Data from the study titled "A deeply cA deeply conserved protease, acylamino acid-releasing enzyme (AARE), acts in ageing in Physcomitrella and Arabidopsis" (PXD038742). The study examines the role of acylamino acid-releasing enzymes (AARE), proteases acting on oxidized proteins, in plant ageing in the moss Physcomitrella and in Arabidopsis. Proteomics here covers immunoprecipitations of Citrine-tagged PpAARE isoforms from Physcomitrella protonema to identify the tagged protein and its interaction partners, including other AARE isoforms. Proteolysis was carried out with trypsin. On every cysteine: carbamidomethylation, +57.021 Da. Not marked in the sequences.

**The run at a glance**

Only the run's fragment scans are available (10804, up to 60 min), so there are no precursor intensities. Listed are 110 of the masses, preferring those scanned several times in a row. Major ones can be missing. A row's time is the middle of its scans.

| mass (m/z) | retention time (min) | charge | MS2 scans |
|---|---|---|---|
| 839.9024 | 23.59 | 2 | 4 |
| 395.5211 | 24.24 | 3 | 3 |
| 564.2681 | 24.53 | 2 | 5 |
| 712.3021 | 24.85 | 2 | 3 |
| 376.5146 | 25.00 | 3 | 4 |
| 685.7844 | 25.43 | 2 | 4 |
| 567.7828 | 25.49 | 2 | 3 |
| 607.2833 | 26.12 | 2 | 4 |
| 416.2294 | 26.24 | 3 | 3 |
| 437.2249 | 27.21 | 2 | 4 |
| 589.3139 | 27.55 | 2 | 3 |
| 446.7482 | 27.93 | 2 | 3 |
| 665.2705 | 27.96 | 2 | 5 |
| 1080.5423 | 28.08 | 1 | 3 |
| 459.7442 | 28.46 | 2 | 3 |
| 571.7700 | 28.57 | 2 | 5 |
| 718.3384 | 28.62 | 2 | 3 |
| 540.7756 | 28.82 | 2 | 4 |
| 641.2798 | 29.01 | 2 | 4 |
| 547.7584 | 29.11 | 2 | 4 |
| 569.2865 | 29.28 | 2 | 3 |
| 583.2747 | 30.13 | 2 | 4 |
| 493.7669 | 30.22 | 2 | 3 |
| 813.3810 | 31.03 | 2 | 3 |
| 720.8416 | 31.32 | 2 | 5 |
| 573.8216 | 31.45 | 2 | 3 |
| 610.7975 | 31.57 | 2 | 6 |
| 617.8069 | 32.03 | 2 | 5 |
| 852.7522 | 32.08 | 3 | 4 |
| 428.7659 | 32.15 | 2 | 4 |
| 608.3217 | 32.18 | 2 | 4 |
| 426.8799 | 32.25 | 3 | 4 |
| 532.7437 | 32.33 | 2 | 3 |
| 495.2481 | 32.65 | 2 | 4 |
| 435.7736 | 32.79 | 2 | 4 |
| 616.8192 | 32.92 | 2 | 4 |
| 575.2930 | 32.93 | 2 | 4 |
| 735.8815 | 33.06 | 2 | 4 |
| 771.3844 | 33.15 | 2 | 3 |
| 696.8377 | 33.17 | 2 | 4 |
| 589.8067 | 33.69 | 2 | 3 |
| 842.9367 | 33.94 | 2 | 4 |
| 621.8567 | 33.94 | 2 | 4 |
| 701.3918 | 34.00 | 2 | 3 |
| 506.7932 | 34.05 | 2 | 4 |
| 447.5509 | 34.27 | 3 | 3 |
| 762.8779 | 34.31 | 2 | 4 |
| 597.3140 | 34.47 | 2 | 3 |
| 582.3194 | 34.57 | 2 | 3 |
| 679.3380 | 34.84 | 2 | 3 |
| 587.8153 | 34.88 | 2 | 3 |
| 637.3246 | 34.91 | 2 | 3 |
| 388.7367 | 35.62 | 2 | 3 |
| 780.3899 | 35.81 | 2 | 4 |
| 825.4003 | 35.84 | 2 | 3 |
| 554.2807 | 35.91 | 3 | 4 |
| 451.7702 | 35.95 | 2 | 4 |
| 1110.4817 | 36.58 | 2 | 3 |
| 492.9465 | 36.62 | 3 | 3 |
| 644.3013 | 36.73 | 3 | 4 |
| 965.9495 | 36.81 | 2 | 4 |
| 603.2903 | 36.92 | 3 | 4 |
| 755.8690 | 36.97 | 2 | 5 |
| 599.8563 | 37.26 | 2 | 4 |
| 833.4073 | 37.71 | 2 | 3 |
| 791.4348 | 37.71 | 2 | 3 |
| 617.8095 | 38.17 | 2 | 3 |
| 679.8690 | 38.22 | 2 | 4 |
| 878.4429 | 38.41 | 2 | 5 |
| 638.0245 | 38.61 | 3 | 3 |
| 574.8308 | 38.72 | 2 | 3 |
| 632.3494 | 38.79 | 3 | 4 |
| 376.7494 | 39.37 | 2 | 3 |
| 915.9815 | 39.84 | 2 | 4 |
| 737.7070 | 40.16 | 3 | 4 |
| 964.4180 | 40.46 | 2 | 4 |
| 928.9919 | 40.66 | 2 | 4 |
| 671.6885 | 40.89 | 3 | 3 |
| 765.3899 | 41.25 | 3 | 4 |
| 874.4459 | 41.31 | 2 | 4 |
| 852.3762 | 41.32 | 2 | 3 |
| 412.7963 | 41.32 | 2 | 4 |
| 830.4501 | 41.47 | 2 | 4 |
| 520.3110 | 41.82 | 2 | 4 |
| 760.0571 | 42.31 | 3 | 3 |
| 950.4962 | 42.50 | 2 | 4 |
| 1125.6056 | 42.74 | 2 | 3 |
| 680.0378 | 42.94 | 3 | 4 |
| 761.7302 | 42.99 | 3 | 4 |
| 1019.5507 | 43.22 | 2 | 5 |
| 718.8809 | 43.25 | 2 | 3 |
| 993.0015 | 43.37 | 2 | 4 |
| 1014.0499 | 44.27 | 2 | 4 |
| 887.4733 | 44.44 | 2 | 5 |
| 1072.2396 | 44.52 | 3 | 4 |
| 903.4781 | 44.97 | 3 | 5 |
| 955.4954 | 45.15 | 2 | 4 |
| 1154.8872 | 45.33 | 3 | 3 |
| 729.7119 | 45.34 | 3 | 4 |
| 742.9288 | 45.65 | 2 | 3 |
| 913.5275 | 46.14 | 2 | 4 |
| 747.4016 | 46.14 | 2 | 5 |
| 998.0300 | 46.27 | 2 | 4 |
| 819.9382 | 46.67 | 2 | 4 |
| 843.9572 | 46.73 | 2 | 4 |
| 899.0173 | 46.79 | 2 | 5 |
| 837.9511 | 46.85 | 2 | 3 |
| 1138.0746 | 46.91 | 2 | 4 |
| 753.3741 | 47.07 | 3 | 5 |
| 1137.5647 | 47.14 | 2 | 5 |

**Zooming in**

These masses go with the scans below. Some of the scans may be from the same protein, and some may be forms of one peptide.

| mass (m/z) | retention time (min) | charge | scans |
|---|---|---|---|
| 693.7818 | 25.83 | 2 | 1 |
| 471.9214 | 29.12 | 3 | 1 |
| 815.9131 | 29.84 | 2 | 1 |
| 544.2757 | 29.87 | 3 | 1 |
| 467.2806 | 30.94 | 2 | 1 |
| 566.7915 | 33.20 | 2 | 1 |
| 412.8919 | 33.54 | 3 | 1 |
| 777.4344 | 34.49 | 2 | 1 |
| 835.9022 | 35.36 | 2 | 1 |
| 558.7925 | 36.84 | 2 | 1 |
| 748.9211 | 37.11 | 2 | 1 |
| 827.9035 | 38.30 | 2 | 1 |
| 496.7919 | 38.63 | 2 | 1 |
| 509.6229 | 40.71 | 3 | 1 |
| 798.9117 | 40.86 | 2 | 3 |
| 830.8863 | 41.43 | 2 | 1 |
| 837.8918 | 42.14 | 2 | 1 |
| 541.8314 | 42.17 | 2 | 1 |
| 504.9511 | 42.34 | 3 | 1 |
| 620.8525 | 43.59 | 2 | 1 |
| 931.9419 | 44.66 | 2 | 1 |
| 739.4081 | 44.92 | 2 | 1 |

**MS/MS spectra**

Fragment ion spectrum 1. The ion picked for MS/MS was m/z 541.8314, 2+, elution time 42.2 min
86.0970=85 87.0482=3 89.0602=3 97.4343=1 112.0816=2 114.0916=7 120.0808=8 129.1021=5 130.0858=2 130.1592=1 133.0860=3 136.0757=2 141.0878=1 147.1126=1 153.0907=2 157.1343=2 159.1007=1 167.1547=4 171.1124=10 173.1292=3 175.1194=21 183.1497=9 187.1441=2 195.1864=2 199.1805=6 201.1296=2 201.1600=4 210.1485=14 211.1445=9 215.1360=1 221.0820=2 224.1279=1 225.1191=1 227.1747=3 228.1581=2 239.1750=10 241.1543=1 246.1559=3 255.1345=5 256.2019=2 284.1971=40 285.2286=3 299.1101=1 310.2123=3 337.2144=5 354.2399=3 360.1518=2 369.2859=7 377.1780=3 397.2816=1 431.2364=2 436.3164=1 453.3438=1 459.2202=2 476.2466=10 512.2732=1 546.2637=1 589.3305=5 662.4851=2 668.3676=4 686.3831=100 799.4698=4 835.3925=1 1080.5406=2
Plausible peptides: {"LGLIPIVSDR": 0.99}
From: DNA-directed RNA polymerase RpoA/D/Rpb3-type domain-containing protein (LOC112291047, A9SHD1, Physcomitrium patens)
Peak identities: Imm-L/I at 86.0970; b(2) at 171.1124; y(1) at 175.1194; internal IP-CO at 183.1497; internal LI-CO at 199.1805; internal IP at 211.1445; internal LI at 227.1747; a(3) at 256.2019; b(3) at 284.1971; internal PIV at 310.2123; y(3)-NH3 at 360.1518; a(4) at 369.2859; y(3) at 377.1780; b(4) at 397.2816; y(4)-NH3 at 459.2202; y(4) at 476.2466; internal PIVSD at 512.2732; y(5) at 589.3305; y(6)-H2O at 668.3676; y(6) at 686.3831; y(7) at 799.4698

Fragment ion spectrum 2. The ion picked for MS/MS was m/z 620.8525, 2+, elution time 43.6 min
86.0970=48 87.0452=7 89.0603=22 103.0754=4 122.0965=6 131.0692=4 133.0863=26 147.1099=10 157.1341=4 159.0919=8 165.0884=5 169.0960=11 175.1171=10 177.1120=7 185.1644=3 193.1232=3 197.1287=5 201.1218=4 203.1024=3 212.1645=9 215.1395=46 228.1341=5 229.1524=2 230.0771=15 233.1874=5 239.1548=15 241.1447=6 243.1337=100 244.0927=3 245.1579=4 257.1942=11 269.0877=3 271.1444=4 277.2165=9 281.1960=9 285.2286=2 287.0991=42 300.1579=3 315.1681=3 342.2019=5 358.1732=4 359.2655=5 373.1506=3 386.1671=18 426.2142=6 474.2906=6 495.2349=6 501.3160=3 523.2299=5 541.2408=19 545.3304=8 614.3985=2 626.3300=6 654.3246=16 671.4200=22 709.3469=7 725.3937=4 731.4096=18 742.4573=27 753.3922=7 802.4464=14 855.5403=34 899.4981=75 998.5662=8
Plausible peptides: {"IEVPAWADLVK": 0.99}
From: 40S ribosomal protein S19 (LOC112278888, A0A2K1L0Y0, Physcomitrium patens)
Peak identities: Imm-L/I at 86.0970; Imm-W at 159.0919; internal PA at 169.0960; internal VP at 197.1287; a(2) at 215.1395; y(2)-NH3 at 229.1524; b(2) at 243.1337; internal ADL at 300.1579; b(3) at 342.2019; y(3) at 359.2655; internal WAD at 373.1506; internal PAWA at 426.2142; y(4) at 474.2906; internal PAWAD at 541.2408; y(5) at 545.3304; internal PAWADL at 654.3246; y(6) at 731.4096; y(7) at 802.4464; y(8) at 899.4981; y(9) at 998.5662

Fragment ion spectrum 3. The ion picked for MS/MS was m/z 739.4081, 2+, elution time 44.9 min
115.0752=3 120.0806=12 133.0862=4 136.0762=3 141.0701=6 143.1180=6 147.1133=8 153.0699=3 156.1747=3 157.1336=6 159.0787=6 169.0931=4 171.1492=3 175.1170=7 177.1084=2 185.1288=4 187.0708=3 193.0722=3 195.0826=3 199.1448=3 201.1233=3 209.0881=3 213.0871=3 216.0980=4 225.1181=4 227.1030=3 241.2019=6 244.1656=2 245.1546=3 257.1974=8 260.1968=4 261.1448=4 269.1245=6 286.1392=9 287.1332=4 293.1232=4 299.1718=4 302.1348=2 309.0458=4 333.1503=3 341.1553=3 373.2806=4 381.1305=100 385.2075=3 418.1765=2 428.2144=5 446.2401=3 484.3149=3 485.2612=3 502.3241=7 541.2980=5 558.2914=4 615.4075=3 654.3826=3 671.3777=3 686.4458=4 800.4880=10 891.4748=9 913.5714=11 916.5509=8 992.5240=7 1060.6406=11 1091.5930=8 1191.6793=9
Plausible peptides: {"ASQMFLNAIEILK": 0.99}
From: DNA-directed RNA polymerase RpoA/D/Rpb3-type domain-containing protein (LOC112291047, A9SHD1, Physcomitrium patens)
Peak identities: Imm-F at 120.0806; y(1) at 147.1133; b(2) at 159.0787; y(2) at 260.1968; b(3)-H2O at 269.1245; b(3) at 287.1332; internal LNA at 299.1718; y(3) at 373.2806; b(4) at 418.1765; internal NAIE at 428.2144; internal FLNA at 446.2401; y(4)-H2O at 484.3149; y(4) at 502.3241; y(5) at 615.4075; y(6) at 686.4458; y(7) at 800.4880; y(8) at 913.5714; y(9) at 1060.6406; y(10) at 1191.6793

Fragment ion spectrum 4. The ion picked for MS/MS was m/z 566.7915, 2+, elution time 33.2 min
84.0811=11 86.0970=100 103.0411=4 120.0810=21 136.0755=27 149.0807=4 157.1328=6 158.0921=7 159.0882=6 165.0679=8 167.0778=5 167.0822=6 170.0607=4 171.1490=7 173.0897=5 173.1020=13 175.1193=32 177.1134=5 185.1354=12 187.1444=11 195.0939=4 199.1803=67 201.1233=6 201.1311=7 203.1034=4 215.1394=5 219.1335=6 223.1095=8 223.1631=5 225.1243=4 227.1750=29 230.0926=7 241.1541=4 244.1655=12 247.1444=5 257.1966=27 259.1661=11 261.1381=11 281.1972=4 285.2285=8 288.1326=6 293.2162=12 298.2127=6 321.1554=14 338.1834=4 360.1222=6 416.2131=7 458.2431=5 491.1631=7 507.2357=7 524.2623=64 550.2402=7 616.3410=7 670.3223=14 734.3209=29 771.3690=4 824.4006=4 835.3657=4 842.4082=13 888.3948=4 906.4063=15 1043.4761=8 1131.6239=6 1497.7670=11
Plausible peptides: {"LIATPDMM[+15.9949]PK": 0.55, "LIATPDM[+15.9949]MPK": 0.35}
From: Ribosomal protein (LOC112276879, A0A2K1IG67, Physcomitrium patens)
Peak identities, taking the likeliest candidate: Imm-K-NH3 at 84.0811; Imm-L/I at 86.0970; a(2) at 199.1803; b(2) at 227.1750; y(2) at 244.1655; b(3) at 298.2127; y(4)-CH4SO at 458.2431; internal PDMM[+15.9949] at 491.1631; y(6)-CH4SO at 670.3223; y(6) at 734.3209; y(7)-CH4SO at 771.3690; y(7) at 835.3657; y(8)-CH4SO at 842.4082; y(8)-H2O at 888.3948; y(8) at 906.4063

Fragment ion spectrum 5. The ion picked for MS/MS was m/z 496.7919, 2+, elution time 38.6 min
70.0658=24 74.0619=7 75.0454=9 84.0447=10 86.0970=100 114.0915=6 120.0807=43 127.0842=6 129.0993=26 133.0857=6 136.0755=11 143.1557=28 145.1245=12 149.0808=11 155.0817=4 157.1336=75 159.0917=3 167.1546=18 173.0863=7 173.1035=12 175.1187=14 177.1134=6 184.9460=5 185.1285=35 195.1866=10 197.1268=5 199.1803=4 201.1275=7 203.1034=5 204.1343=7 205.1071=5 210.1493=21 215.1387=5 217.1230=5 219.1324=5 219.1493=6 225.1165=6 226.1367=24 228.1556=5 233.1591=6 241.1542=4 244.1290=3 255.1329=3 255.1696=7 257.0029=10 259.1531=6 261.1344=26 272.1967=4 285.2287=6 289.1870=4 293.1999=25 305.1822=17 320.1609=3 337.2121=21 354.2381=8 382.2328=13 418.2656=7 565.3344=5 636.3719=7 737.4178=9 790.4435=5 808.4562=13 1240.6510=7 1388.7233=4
Plausible peptides: {"ALATAFLTGK": 0.99}
From: GDSL-like lipase (gdslll, Q4A3V3, Physcomitrium patens)
Peak identities: Imm-L/I at 86.0970; Imm-F at 120.0807; a(2) at 157.1336; b(2) at 185.1285; y(2) at 204.1343; internal ATA at 244.1290; y(3) at 305.1822; internal TAF at 320.1609; y(4) at 418.2656; y(5) at 565.3344; y(6) at 636.3719; y(7) at 737.4178; y(8)-H2O at 790.4435; y(8) at 808.4562

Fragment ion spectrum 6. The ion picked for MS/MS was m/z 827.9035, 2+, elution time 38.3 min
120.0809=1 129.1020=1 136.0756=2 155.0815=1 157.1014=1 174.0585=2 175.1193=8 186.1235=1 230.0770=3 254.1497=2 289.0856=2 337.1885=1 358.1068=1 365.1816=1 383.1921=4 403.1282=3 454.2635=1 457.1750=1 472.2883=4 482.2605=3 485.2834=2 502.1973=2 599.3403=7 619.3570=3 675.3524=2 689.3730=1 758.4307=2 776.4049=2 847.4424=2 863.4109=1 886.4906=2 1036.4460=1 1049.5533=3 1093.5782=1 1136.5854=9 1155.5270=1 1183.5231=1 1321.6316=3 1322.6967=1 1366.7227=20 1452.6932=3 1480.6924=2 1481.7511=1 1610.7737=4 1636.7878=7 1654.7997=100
Plausible peptides: {"[+42.0106]-MDNVSYQRFPTVR": 0.99}
From: DNA-directed RNA polymerase RpoA/D/Rpb3-type domain-containing protein (LOC112291047, A9SHD1, Physcomitrium patens)
Peak identities: Imm-F at 120.0809; Imm-Y at 136.0756; b(1) at 174.0585; y(1) at 175.1193; b(2) at 289.0856; b(3) at 403.1282; y(4) at 472.2883; b(4) at 502.1973; y(5) at 619.3570; y(11)-NH3++ at 675.3524; y(6)-NH3 at 758.4307; y(7)-NH3 at 886.4906; b(8) at 1036.4460; y(8)-NH3 at 1049.5533; y(9)-NH3 at 1136.5854; a(9) at 1155.5270; b(9) at 1183.5231; y(11) at 1366.7227; a(12) at 1452.6932; b(12) at 1480.6924; y(12) at 1481.7511; parent at 1654.7997

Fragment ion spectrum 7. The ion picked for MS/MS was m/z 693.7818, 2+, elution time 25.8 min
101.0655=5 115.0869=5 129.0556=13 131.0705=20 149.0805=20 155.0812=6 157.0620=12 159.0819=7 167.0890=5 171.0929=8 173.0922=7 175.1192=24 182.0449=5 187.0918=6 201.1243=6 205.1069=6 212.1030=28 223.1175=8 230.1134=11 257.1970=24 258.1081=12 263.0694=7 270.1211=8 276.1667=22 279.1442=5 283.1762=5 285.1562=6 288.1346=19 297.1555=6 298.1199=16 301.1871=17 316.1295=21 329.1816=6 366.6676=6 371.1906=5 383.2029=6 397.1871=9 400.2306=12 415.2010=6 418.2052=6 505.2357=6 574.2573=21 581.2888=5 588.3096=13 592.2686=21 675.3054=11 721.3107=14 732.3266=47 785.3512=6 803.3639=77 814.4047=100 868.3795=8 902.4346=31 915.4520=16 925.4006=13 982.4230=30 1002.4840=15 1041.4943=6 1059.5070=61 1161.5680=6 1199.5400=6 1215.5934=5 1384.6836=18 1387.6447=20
Plausible peptides: {"AADM[+15.9949]GGFESNDTR": 0.99}
From: DNA-directed RNA polymerase RpoA/D/Rpb3-type domain-containing protein (LOC112291047, A9SHD1, Physcomitrium patens)
Peak identities: a(2) at 115.0869; y(1) at 175.1192; a(3) at 230.1134; b(3) at 258.1081; y(2) at 276.1667; y(4) at 505.2357; y(5)-H2O at 574.2573; y(5) at 592.2686; y(6) at 721.3107; y(7) at 868.3795; y(8) at 925.4006; y(9) at 982.4230
Probably mixed in: ATGVGSTPESTPQR, 2+, precursor 694.35. Ions: b(2) at 173.0922; b(4) at 329.1816; y(3) at 400.2306; y(5) at 588.3096; y(7) at 814.4047; y(8) at 915.4520; y(9) at 1002.4840; y(10) at 1059.5070; y(12) at 1215.5934

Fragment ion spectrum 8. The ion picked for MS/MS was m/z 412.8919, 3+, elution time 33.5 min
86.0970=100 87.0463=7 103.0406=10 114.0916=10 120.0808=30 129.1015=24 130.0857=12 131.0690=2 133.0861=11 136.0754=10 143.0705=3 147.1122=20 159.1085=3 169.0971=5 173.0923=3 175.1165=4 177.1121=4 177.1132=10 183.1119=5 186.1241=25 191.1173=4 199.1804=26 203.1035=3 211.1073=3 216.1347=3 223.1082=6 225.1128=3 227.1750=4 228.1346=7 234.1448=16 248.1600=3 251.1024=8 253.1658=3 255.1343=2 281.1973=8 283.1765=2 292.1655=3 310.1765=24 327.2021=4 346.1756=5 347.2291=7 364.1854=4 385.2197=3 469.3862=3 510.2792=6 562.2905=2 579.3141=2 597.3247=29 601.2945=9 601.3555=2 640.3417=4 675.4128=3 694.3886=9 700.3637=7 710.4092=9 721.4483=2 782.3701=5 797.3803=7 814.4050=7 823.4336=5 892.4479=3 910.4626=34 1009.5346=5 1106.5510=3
Plausible peptides: {"INVSELRDYK": 0.99}
From: Ribosomal protein (LOC112276879, A0A2K1IG67, Physcomitrium patens)
Peak identities: Imm-L/I at 86.0970; y(1)-H2O at 129.1015; y(1)-NH3 at 130.0857; Imm-Y at 136.0754; y(1) at 147.1122; b(2)-NH3 at 211.1073; b(2) at 228.1346; y(2)-H2O at 292.1655; y(2) at 310.1765; b(3) at 327.2021; internal LRD at 385.2197; y(9)++ at 562.2905; y(5) at 694.3886; y(6) at 823.4336; y(7)-H2O at 892.4479; y(7) at 910.4626; y(8) at 1009.5346; y(9)-NH3 at 1106.5510

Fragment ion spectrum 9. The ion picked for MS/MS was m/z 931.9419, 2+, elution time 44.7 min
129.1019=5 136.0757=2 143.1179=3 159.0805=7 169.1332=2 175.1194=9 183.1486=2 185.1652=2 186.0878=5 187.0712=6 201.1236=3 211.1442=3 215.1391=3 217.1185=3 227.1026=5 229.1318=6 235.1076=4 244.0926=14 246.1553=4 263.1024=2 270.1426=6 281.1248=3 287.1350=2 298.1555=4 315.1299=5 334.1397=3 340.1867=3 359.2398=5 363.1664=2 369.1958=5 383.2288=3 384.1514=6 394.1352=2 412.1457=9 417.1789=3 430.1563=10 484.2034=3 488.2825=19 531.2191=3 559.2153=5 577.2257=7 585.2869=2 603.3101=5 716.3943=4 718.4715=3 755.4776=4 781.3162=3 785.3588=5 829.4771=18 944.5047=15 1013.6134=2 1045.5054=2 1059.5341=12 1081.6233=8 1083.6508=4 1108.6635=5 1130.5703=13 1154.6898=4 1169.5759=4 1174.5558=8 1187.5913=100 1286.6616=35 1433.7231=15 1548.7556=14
Plausible peptides: {"N[+0.9840]AGADFVGADDLIDEIAR": 0.98}
From: Ribosomal protein (LOC112276879, A0A2K1IG67, Physcomitrium patens)
Peak identities: y(1) at 175.1194; b(2) at 187.0712; y(2)-NH3 at 229.1318; internal DF-CO at 235.1076; b(3) at 244.0926; y(2) at 246.1553; internal DF at 263.1024; a(4) at 287.1350; b(4) at 315.1299; internal ADF at 334.1397; y(3) at 359.2398; b(5)-H2O at 412.1457; b(5) at 430.1563; y(4) at 488.2825; b(6)-H2O at 559.2153; b(6) at 577.2257; y(5) at 603.3101; y(6) at 716.3943; y(7) at 829.4771; y(8) at 944.5047; y(9) at 1059.5341; y(10) at 1130.5703; y(11)-H2O at 1169.5759; y(11) at 1187.5913; y(12) at 1286.6616; y(13) at 1433.7231; y(14) at 1548.7556

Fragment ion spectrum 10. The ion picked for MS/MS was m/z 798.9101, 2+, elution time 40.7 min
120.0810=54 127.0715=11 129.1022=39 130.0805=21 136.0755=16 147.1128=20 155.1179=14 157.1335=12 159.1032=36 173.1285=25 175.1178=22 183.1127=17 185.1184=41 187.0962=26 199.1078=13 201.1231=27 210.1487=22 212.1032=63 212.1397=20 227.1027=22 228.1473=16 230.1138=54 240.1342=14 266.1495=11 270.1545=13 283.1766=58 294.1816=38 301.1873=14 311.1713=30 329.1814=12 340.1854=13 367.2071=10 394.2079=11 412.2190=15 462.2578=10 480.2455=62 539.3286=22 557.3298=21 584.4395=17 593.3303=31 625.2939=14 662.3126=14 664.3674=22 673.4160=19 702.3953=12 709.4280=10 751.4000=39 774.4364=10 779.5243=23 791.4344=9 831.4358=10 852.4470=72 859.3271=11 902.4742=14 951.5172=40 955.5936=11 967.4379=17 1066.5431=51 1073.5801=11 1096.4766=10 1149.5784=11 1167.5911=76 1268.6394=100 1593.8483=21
Plausible peptides: {"AGTVTTDVTSAIGEFK": 0.99}
From: Ribosomal protein (LOC112276879, A0A2K1IG67, Physcomitrium patens)
Peak identities: Imm-F at 120.0810; y(1)-H2O at 129.1022; y(1) at 147.1128; internal TV-CO at 173.1285; internal TV-H2O at 183.1127; internal TV at 201.1231; b(3)-H2O at 212.1032; b(3) at 230.1138; y(2) at 294.1816; a(4) at 301.1873; b(4)-H2O at 311.1713; b(4) at 329.1814; b(5)-H2O at 412.2190; y(4) at 480.2455; y(5) at 593.3303; y(6) at 664.3674; y(7) at 751.4000; y(8) at 852.4470; y(9) at 951.5172; y(10) at 1066.5431; y(11)-H2O at 1149.5784; y(11) at 1167.5911; y(12) at 1268.6394

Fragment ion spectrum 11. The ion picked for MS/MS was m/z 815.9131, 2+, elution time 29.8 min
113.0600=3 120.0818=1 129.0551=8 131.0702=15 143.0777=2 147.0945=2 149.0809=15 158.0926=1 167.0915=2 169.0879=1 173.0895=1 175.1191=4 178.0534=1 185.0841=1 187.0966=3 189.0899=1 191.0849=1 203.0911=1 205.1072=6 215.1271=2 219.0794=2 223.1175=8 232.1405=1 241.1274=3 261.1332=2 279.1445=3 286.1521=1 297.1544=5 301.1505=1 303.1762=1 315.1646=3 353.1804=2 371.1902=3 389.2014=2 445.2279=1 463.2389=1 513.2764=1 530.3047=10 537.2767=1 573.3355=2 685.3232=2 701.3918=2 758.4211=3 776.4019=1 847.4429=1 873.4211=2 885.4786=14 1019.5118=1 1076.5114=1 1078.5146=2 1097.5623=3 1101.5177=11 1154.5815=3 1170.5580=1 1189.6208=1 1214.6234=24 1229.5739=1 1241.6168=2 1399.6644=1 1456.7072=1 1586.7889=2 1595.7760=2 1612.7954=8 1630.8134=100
Plausible peptides: {"ITSDGQRDLDQVAGR": 0.99}
From: 40S ribosomal protein S19 (LOC112278888, A0A2K1L0Y0, Physcomitrium patens)
Peak identities: y(1)-NH3 at 158.0926; y(1) at 175.1191; y(2) at 232.1405; y(3)-NH3 at 286.1521; y(3) at 303.1762; y(5)-NH3 at 513.2764; y(5) at 530.3047; y(7) at 758.4211; b(10) at 1101.5177; y(11) at 1214.6234; b(11) at 1229.5739; b(14) at 1456.7072; parent at 1630.8134

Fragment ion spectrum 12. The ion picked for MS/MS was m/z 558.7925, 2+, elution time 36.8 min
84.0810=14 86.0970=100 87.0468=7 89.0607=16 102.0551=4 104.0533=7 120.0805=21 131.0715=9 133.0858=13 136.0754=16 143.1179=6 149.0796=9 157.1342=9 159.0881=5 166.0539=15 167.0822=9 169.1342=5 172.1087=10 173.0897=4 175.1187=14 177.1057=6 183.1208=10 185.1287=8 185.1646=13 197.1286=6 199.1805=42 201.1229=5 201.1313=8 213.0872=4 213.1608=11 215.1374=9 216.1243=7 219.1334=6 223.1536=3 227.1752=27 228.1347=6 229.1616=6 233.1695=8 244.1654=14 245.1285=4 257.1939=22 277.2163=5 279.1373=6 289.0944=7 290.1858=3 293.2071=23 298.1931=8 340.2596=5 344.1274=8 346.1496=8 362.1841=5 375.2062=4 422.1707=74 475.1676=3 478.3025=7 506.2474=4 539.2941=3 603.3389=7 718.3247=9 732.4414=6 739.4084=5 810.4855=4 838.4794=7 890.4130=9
Plausible peptides: {"LIATPDMMPK": 0.98}
From: Ribosomal protein (LOC112276879, A0A2K1IG67, Physcomitrium patens)
Peak identities: Imm-K-NH3 at 84.0810; Imm-L/I at 86.0970; Imm-M at 104.0533; a(2) at 199.1805; b(2) at 227.1752; y(2) at 244.1654; internal PDM at 344.1274; y(3) at 375.2062; internal PDMM at 475.1676; b(5)-H2O at 478.3025; y(4) at 506.2474; y(6) at 718.3247; y(8) at 890.4130

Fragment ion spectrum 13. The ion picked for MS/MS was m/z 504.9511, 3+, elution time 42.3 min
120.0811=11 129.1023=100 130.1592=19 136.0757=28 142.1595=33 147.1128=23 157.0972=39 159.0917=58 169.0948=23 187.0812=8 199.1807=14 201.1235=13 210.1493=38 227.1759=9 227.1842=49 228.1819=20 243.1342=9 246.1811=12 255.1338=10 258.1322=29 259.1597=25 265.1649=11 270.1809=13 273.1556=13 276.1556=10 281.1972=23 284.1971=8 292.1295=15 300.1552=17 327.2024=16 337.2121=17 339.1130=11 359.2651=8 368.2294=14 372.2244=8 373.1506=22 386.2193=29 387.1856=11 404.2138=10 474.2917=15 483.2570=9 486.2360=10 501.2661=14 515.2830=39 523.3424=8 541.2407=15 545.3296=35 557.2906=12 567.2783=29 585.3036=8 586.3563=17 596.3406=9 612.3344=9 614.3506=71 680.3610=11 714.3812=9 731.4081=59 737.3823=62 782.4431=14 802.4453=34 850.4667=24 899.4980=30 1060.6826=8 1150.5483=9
Against scan 2, the neutral mass is about 272.14 Da heavier. The peaks in common include that scan's y(3), y(4), y(5), y(6), y(7) and y(8). Moved by the same mass: scan 2's b(2) to 515.2830 (b(5) here), b(3) to 614.3506 (b(6) here).
Plausible peptides: {"SGKIEVPAWADLVK": 0.99}
From: 40S ribosomal protein S19 (LOC112278888, A0A2K1L0Y0, Physcomitrium patens)
Peak identities: y(1)-H2O at 129.1023; y(1) at 147.1128; Imm-W at 159.0917; y(2) at 246.1811; b(3) at 273.1556; internal ADL at 300.1552; y(3) at 359.2651; b(4)-H2O at 368.2294; internal WAD at 373.1506; y(4) at 474.2917; internal WADL at 486.2360; b(5) at 515.2830; internal PAWAD at 541.2407; y(5) at 545.3296; a(6) at 586.3563; b(6)-H2O at 596.3406; y(11)-NH3++ at 612.3344; b(6) at 614.3506; y(6)-NH3 at 714.3812; y(6) at 731.4081; b(8) at 782.4431; y(7) at 802.4453; y(8) at 899.4980

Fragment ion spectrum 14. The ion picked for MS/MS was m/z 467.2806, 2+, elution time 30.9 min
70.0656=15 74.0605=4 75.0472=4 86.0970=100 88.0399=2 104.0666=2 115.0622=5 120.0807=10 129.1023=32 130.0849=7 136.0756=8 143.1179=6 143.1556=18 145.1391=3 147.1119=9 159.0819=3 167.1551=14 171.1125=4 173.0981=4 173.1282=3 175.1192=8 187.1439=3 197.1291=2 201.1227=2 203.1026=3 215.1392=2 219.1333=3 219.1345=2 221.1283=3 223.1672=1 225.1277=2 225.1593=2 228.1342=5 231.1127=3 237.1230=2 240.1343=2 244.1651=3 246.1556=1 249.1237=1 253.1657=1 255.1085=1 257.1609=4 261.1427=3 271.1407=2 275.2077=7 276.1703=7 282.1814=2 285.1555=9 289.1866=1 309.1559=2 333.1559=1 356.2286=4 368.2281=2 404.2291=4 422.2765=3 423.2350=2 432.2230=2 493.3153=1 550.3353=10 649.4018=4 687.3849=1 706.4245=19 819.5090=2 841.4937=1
Plausible peptides: {"GGIGVGAFKK": 0.99}
From: 40S ribosomal protein S19 (LOC112278888, A0A2K1L0Y0, Physcomitrium patens)
Peak identities: Imm-L/I at 86.0970; Imm-F at 120.0807; y(1)-H2O at 129.1023; y(1)-NH3 at 130.0849; internal GI-CO at 143.1179; y(1) at 147.1119; internal GI at 171.1125; b(3) at 228.1342; a(4) at 257.1609; y(2) at 275.2077; internal FK at 276.1703; b(4) at 285.1555; internal GAFK at 404.2291; y(3) at 422.2765; b(6)-H2O at 423.2350; y(4) at 493.3153; y(5) at 550.3353; y(6) at 649.4018; y(7) at 706.4245; y(8) at 819.5090

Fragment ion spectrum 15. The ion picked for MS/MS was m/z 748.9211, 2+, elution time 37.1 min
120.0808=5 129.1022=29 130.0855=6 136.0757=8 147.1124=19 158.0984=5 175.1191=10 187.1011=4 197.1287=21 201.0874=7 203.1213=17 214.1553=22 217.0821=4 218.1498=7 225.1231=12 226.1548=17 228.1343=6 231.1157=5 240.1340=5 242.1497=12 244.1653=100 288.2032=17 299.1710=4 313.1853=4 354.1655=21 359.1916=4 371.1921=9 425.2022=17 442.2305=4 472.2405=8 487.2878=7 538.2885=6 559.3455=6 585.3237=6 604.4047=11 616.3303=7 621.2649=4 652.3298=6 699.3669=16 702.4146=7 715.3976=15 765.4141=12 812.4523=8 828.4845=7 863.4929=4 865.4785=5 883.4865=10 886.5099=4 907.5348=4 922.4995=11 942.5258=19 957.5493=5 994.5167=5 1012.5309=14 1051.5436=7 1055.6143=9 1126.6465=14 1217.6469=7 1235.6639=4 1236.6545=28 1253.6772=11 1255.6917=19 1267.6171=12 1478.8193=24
Plausible peptides: {"QLEALNIVEKDPK": 0.99}
From: a variant or close relative of 40S ribosomal protein S19 (LOC112278888, A0A2K1L0Y0, Physcomitrium patens)
Peak identities: y(1)-H2O at 129.1022; y(1)-NH3 at 130.0855; y(1) at 147.1124; internal EA at 201.0874; a(2) at 214.1553; b(2)-NH3 at 225.1231; y(2)-H2O at 226.1548; internal LN at 228.1343; b(2) at 242.1497; y(2) at 244.1653; internal ALN at 299.1710; b(3)-NH3 at 354.1655; y(3) at 359.1916; b(3) at 371.1921; b(4)-NH3 at 425.2022; b(4) at 442.2305; internal VEKD at 472.2405; y(4) at 487.2878; b(5)-NH3 at 538.2885; y(5) at 616.3303; b(6)-NH3 at 652.3298; y(6) at 715.3976; b(7)-NH3 at 765.4141; y(7) at 828.4845; b(8)-H2O at 863.4929; y(8) at 942.5258; y(9) at 1055.6143; y(10) at 1126.6465; b(11)-H2O at 1235.6639; b(11)-NH3 at 1236.6545; b(11) at 1253.6772; y(11) at 1255.6917
Probably mixed in: MVSEEGYTVVDIR, 2+, precursor 749.37. Ions: y(1) at 175.1191; b(2) at 231.1157; y(2) at 288.2032; y(6) at 702.4146; y(7) at 865.4785; y(8) at 922.4995; y(9) at 1051.5436; y(11) at 1267.6171

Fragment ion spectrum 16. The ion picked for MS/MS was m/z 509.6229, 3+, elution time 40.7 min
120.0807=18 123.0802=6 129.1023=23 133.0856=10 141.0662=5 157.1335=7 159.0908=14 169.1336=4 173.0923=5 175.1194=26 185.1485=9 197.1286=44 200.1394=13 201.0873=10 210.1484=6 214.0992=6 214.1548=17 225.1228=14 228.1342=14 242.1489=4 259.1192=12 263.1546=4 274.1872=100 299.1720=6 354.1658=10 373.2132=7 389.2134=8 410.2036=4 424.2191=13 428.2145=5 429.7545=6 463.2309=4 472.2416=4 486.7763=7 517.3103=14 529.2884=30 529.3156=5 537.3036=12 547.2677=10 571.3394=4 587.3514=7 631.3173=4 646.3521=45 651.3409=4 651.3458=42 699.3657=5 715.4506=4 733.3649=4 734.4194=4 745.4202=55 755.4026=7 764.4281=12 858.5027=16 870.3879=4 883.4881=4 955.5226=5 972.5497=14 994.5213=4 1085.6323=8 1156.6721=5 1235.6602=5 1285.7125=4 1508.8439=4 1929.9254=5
Plausible peptides: {"QLEALNIVEKDVR": 0.99}
From: 40S ribosomal protein S19 (LOC112278888, A0A2K1L0Y0, Physcomitrium patens)
Peak identities: internal EA-CO at 173.0923; y(1) at 175.1194; internal LN-CO at 200.1394; internal EA at 201.0873; a(2) at 214.1548; b(2)-NH3 at 225.1228; internal LN at 228.1342; b(2) at 242.1489; y(2) at 274.1872; internal ALN at 299.1720; b(3)-NH3 at 354.1658; y(6)++ at 373.2132; y(3) at 389.2134; b(4)-H2O at 424.2191; internal EALN at 428.2145; y(7)++ at 429.7545; internal VEKD at 472.2416; y(8)++ at 486.7763; y(4) at 517.3103; b(5)-H2O at 537.3036; y(5) at 646.3521; b(6)-H2O at 651.3458; y(6) at 745.4202; b(7)-H2O at 764.4281; y(7) at 858.5027; y(8)-NH3 at 955.5226; y(8) at 972.5497; y(9) at 1085.6323; y(10) at 1156.6721; b(11)-H2O at 1235.6602; y(11) at 1285.7125

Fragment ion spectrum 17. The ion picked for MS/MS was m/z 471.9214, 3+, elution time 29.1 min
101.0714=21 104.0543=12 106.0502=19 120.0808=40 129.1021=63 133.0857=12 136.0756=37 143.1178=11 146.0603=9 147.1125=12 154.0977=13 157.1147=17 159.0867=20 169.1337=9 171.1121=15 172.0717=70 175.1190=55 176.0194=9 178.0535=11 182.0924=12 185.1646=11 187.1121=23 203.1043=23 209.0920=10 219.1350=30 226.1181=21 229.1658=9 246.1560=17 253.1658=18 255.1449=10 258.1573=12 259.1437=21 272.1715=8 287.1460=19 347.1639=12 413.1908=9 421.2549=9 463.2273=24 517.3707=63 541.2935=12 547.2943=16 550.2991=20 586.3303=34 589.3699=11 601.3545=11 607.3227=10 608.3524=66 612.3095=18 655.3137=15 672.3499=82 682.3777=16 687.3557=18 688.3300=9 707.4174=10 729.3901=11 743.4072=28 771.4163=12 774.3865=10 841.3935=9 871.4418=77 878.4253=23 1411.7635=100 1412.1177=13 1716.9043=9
Plausible peptides: {"TVKDVPSHEFVR": 0.99}
From: 40S ribosomal protein S19 (LOC112278888, A0A2K1L0Y0, Physcomitrium patens)
Peak identities: Imm-F at 120.0808; y(1) at 175.1190; y(3) at 421.2549; y(4) at 550.2991; y(10)++ at 607.3227; y(5) at 687.3557; y(6) at 774.3865; y(7) at 871.4418

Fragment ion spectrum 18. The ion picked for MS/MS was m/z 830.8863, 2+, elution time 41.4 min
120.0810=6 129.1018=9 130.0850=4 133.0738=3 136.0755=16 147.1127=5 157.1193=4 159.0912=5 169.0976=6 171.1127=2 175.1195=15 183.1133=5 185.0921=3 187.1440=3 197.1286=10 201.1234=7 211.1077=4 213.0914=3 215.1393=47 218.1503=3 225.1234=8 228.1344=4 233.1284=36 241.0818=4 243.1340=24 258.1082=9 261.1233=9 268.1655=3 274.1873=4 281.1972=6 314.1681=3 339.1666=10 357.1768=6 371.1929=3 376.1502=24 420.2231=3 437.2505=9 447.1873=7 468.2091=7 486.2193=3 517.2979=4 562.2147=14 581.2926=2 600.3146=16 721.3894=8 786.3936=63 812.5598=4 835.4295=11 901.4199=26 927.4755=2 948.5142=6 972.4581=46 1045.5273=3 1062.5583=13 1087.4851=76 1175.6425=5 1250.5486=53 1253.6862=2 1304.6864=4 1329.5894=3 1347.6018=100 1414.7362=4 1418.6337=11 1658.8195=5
Plausible peptides: {"ELAPYDADWYYVR": 0.99}
From: a variant or close relative of 40S ribosomal protein S19 (LOC112278888, A0A2K1L0Y0, Physcomitrium patens)
Peak identities: Imm-Y at 136.0755; Imm-W at 159.0912; internal AP at 169.0976; y(1) at 175.1195; a(2) at 215.1393; b(2)-H2O at 225.1234; internal PY-CO at 233.1284; b(2) at 243.1340; internal PY at 261.1233; y(2) at 274.1873; b(3) at 314.1681; internal PYD at 376.1502; y(3)-NH3 at 420.2231; y(3) at 437.2505; internal APYD at 447.1873; internal PYDAD at 562.2147; y(4) at 600.3146; y(5) at 786.3936; y(6) at 901.4199; y(7) at 972.4581; y(8) at 1087.4851; y(9) at 1250.5486; y(10)-H2O at 1329.5894; y(10) at 1347.6018; y(11) at 1418.6337
Probably mixed in: EVQELNINGFGELAK, 2+, precursor 830.93. Ions: y(1) at 147.1127; y(2) at 218.1503; b(3) at 357.1768; b(4) at 486.2193; y(5) at 517.2979; y(7) at 721.3894; y(8) at 835.4295; y(9) at 948.5142; y(10) at 1062.5583; y(11) at 1175.6425; y(12) at 1304.6864

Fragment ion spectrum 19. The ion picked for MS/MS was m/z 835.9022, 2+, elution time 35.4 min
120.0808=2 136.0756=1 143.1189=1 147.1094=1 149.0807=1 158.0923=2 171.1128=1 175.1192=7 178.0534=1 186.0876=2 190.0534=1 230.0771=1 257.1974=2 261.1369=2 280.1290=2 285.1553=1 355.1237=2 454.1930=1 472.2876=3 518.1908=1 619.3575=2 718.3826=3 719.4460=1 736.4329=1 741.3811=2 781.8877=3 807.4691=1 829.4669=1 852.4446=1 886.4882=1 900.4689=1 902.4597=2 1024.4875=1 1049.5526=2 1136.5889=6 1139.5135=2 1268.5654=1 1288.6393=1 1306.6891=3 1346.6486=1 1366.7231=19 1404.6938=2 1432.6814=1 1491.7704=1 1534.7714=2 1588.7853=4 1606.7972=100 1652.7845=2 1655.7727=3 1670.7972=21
Relative to scan 6, this peptide measures about 16.00 Da heavier. Recurring here: that scan's y(1), y(4), y(5) and y(11). Shifted by that mass: that scan's b(1) to 190.0534, b(4) to 518.1908.
Plausible peptides: {"[+42.0106]-M[+15.9949]DNVSYQRFPTVR": 0.99}
From: DNA-directed RNA polymerase RpoA/D/Rpb3-type domain-containing protein (LOC112291047, A9SHD1, Physcomitrium patens)
Peak identities: Imm-F at 120.0808; Imm-Y at 136.0756; y(1)-NH3 at 158.0923; y(1) at 175.1192; b(1) at 190.0534; b(3)-CH4SO at 355.1237; b(4)-CH4SO at 454.1930; y(4) at 472.2876; b(4) at 518.1908; y(5) at 619.3575; y(12)++ at 741.3811; y(7)-NH3 at 886.4882; y(8)-NH3 at 1049.5526; y(9)-NH3 at 1136.5889; y(11) at 1366.7231; b(12)-CH4SO at 1432.6814; parent at 1670.7972
Probably mixed in: ASQLEDGDIICYQR, 2+, precursor 834.39. Ions: y(6) at 852.4446; y(8) at 1024.4875; y(9) at 1139.5135; y(10) at 1268.5654

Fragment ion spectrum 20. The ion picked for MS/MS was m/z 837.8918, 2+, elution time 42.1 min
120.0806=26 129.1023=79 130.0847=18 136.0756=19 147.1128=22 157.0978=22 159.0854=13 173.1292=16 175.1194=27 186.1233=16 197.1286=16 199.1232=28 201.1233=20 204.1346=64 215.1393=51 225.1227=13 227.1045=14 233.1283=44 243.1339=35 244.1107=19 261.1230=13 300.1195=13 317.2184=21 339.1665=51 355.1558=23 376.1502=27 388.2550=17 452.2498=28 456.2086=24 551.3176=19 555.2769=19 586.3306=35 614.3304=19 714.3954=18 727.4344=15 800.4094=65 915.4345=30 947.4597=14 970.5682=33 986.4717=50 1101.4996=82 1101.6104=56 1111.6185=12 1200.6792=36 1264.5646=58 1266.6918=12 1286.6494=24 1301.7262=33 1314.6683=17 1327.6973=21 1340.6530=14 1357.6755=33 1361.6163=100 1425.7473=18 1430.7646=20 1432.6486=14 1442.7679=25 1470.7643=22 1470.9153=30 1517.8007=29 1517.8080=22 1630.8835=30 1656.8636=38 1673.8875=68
Plausible peptides: {"ELAPYDADWYYIR": 0.99}
From: 40S ribosomal protein S19 (LOC112278888, A0A2K1L0Y0, Physcomitrium patens)
Peak identities: Imm-Y at 136.0756; y(1) at 175.1194; a(2) at 215.1393; b(2)-H2O at 225.1227; b(2) at 243.1339; internal PYD at 376.1502; y(4) at 614.3304; y(5) at 800.4094; y(6) at 915.4345; y(7) at 986.4717; y(8) at 1101.4996; y(9) at 1264.5646; y(10) at 1361.6163; y(11) at 1432.6486

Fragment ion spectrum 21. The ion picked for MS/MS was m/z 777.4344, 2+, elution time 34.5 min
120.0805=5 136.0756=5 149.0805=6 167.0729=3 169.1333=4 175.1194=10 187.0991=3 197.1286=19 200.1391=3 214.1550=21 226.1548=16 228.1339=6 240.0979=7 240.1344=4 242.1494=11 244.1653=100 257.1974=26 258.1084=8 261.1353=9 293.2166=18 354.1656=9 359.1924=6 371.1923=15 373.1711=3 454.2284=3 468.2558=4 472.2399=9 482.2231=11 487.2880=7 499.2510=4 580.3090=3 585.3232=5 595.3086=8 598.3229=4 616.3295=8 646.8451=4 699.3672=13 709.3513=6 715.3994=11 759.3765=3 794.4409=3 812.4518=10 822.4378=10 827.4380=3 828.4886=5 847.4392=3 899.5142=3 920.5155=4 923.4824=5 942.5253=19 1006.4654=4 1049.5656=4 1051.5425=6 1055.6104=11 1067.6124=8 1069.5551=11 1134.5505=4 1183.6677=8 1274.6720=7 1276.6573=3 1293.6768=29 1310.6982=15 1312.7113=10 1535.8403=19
Plausible peptides: {"QLEQLNIVEKDPK": 0.99}
From: a variant or close relative of 40S ribosomal protein S19 (LOC112278888, A0A2K1L0Y0, Physcomitrium patens)
Peak identities: internal LN-CO at 200.1391; a(2) at 214.1550; y(2)-H2O at 226.1548; internal LN at 228.1339; internal EQ-H2O at 240.0979; b(2) at 242.1494; y(2) at 244.1653; internal EQ at 258.1084; b(3)-NH3 at 354.1656; y(3) at 359.1924; b(3) at 371.1923; internal EKD at 373.1711; internal VEKD at 472.2399; b(4)-NH3 at 482.2231; y(4) at 487.2880; b(4) at 499.2510; b(5)-NH3 at 595.3086; y(5)-H2O at 598.3229; y(5) at 616.3295; b(11)-H2O++ at 646.8451; b(6)-NH3 at 709.3513; y(6) at 715.3994; b(7)-NH3 at 822.4378; y(7) at 828.4886; b(8)-H2O at 920.5155; y(8) at 942.5253; b(9)-H2O at 1049.5656; y(9) at 1055.6104; y(10) at 1183.6677; b(11)-NH3 at 1293.6768; b(11) at 1310.6982; y(11) at 1312.7113

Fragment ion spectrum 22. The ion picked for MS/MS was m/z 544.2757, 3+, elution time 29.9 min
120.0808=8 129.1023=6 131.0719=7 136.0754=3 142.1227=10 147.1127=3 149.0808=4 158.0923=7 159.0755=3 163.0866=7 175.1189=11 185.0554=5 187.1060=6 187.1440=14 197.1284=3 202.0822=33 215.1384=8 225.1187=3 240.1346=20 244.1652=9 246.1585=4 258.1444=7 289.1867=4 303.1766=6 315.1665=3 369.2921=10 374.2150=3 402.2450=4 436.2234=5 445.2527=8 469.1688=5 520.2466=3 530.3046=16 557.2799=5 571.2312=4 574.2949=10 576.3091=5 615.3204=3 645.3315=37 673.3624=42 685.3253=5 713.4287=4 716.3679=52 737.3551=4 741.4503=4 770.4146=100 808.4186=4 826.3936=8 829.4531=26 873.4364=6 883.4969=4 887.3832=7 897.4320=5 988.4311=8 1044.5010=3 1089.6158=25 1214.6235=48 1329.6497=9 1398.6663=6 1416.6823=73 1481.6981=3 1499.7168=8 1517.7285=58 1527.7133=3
Same neutral mass as scan 11, in a different charge state and at about the same time. The peaks in common include that scan's y(1), y(3), y(5) and y(11).
Plausible peptides: {"ITSDGQRDLDQVAGR": 0.99}
From: 40S ribosomal protein S19 (LOC112278888, A0A2K1L0Y0, Physcomitrium patens)
Peak identities: y(1)-NH3 at 158.0923; y(1) at 175.1189; a(2) at 187.1440; b(2)-H2O at 197.1284; b(2) at 215.1384; y(3) at 303.1766; y(4) at 402.2450; y(5) at 530.3046; y(6) at 645.3315; y(8) at 873.4364; y(11) at 1214.6235; y(12) at 1329.6497; y(13)-H2O at 1398.6663; y(13) at 1416.6823; y(14)-H2O at 1499.7168; y(14) at 1517.7285
Probably mixed in: ASVLAAEAQAR, 2+, precursor 543.80. Ions: b(2) at 159.0755; b(3) at 258.1444; y(3) at 374.2150; y(4) at 445.2527; y(5) at 574.2949; y(7) at 716.3679; y(8) at 829.4531

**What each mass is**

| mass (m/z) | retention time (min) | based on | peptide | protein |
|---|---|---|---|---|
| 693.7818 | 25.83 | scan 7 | AADM[+15.9949]GGFESNDTR | DNA-directed RNA polymerase RpoA/D/Rpb3-type domain-containing protein (A9SHD1) |
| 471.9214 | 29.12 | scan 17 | TVKDVPSHEFVR | 40S ribosomal protein S19 (A0A2K1L0Y0) |
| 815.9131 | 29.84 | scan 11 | ITSDGQRDLDQVAGR | 40S ribosomal protein S19 (A0A2K1L0Y0) |
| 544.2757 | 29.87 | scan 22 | ITSDGQRDLDQVAGR | 40S ribosomal protein S19 (A0A2K1L0Y0) |
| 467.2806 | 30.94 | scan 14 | GGIGVGAFKK | 40S ribosomal protein S19 (A0A2K1L0Y0) |
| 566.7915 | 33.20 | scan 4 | LIATPDMM[+15.9949]PK (site uncertain) | Ribosomal protein (A0A2K1IG67) |
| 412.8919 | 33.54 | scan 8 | INVSELRDYK | Ribosomal protein (A0A2K1IG67) |
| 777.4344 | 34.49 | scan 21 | QLEQLNIVEKDPK | a variant or close relative of 40S ribosomal protein S19 (A0A2K1L0Y0) |
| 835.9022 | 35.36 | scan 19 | [+42.0106]-M[+15.9949]DNVSYQRFPTVR | DNA-directed RNA polymerase RpoA/D/Rpb3-type domain-containing protein (A9SHD1) |
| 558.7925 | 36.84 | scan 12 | LIATPDMMPK | Ribosomal protein (A0A2K1IG67) |
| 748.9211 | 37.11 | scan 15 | QLEALNIVEKDPK | a variant or close relative of 40S ribosomal protein S19 (A0A2K1L0Y0) |
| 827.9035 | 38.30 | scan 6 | [+42.0106]-MDNVSYQRFPTVR | DNA-directed RNA polymerase RpoA/D/Rpb3-type domain-containing protein (A9SHD1) |
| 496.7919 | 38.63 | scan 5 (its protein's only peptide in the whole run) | ALATAFLTGK | gdslll (rests on one peptide) |
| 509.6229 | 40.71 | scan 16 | QLEALNIVEKDVR | 40S ribosomal protein S19 (A0A2K1L0Y0) |
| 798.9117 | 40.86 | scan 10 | AGTVTTDVTSAIGEFK | Ribosomal protein (A0A2K1IG67) |
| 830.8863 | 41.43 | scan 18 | ELAPYDADWYYVR | a variant or close relative of 40S ribosomal protein S19 (A0A2K1L0Y0) |
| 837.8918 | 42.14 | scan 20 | ELAPYDADWYYIR | 40S ribosomal protein S19 (A0A2K1L0Y0) |
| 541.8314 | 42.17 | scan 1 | LGLIPIVSDR | DNA-directed RNA polymerase RpoA/D/Rpb3-type domain-containing protein (A9SHD1) |
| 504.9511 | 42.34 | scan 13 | SGKIEVPAWADLVK | 40S ribosomal protein S19 (A0A2K1L0Y0) |
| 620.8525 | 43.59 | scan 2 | IEVPAWADLVK | 40S ribosomal protein S19 (A0A2K1L0Y0) |
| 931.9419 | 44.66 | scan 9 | N[+0.9840]AGADFVGADDLIDEIAR | Ribosomal protein (A0A2K1IG67) |
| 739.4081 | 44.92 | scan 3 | ASQMFLNAIEILK | DNA-directed RNA polymerase RpoA/D/Rpb3-type domain-containing protein (A9SHD1) |

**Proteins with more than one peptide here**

- Scans 1, 3, 6, 7 and 19: 4 peptides of DNA-directed RNA polymerase RpoA/D/Rpb3-type domain-containing protein (LOC112291047, A9SHD1, Physcomitrium patens). These scans cover residues 1-13, 71-80, 141-153 and 281-293 of its 324 residues.
- Scans 2, 11, 13, 14, 15, 16, 17, 18, 20, 21 and 22: 10 peptides of 40S ribosomal protein S19 (LOC112278888, A0A2K1L0Y0, Physcomitrium patens) or of its close relatives.
- Scans 4, 8, 9, 10 and 12: 4 peptides of Ribosomal protein (LOC112276879, A0A2K1IG67, Physcomitrium patens). These scans cover residues 202-219, 227-236, 255-270 and 337-346 of its 351 residues.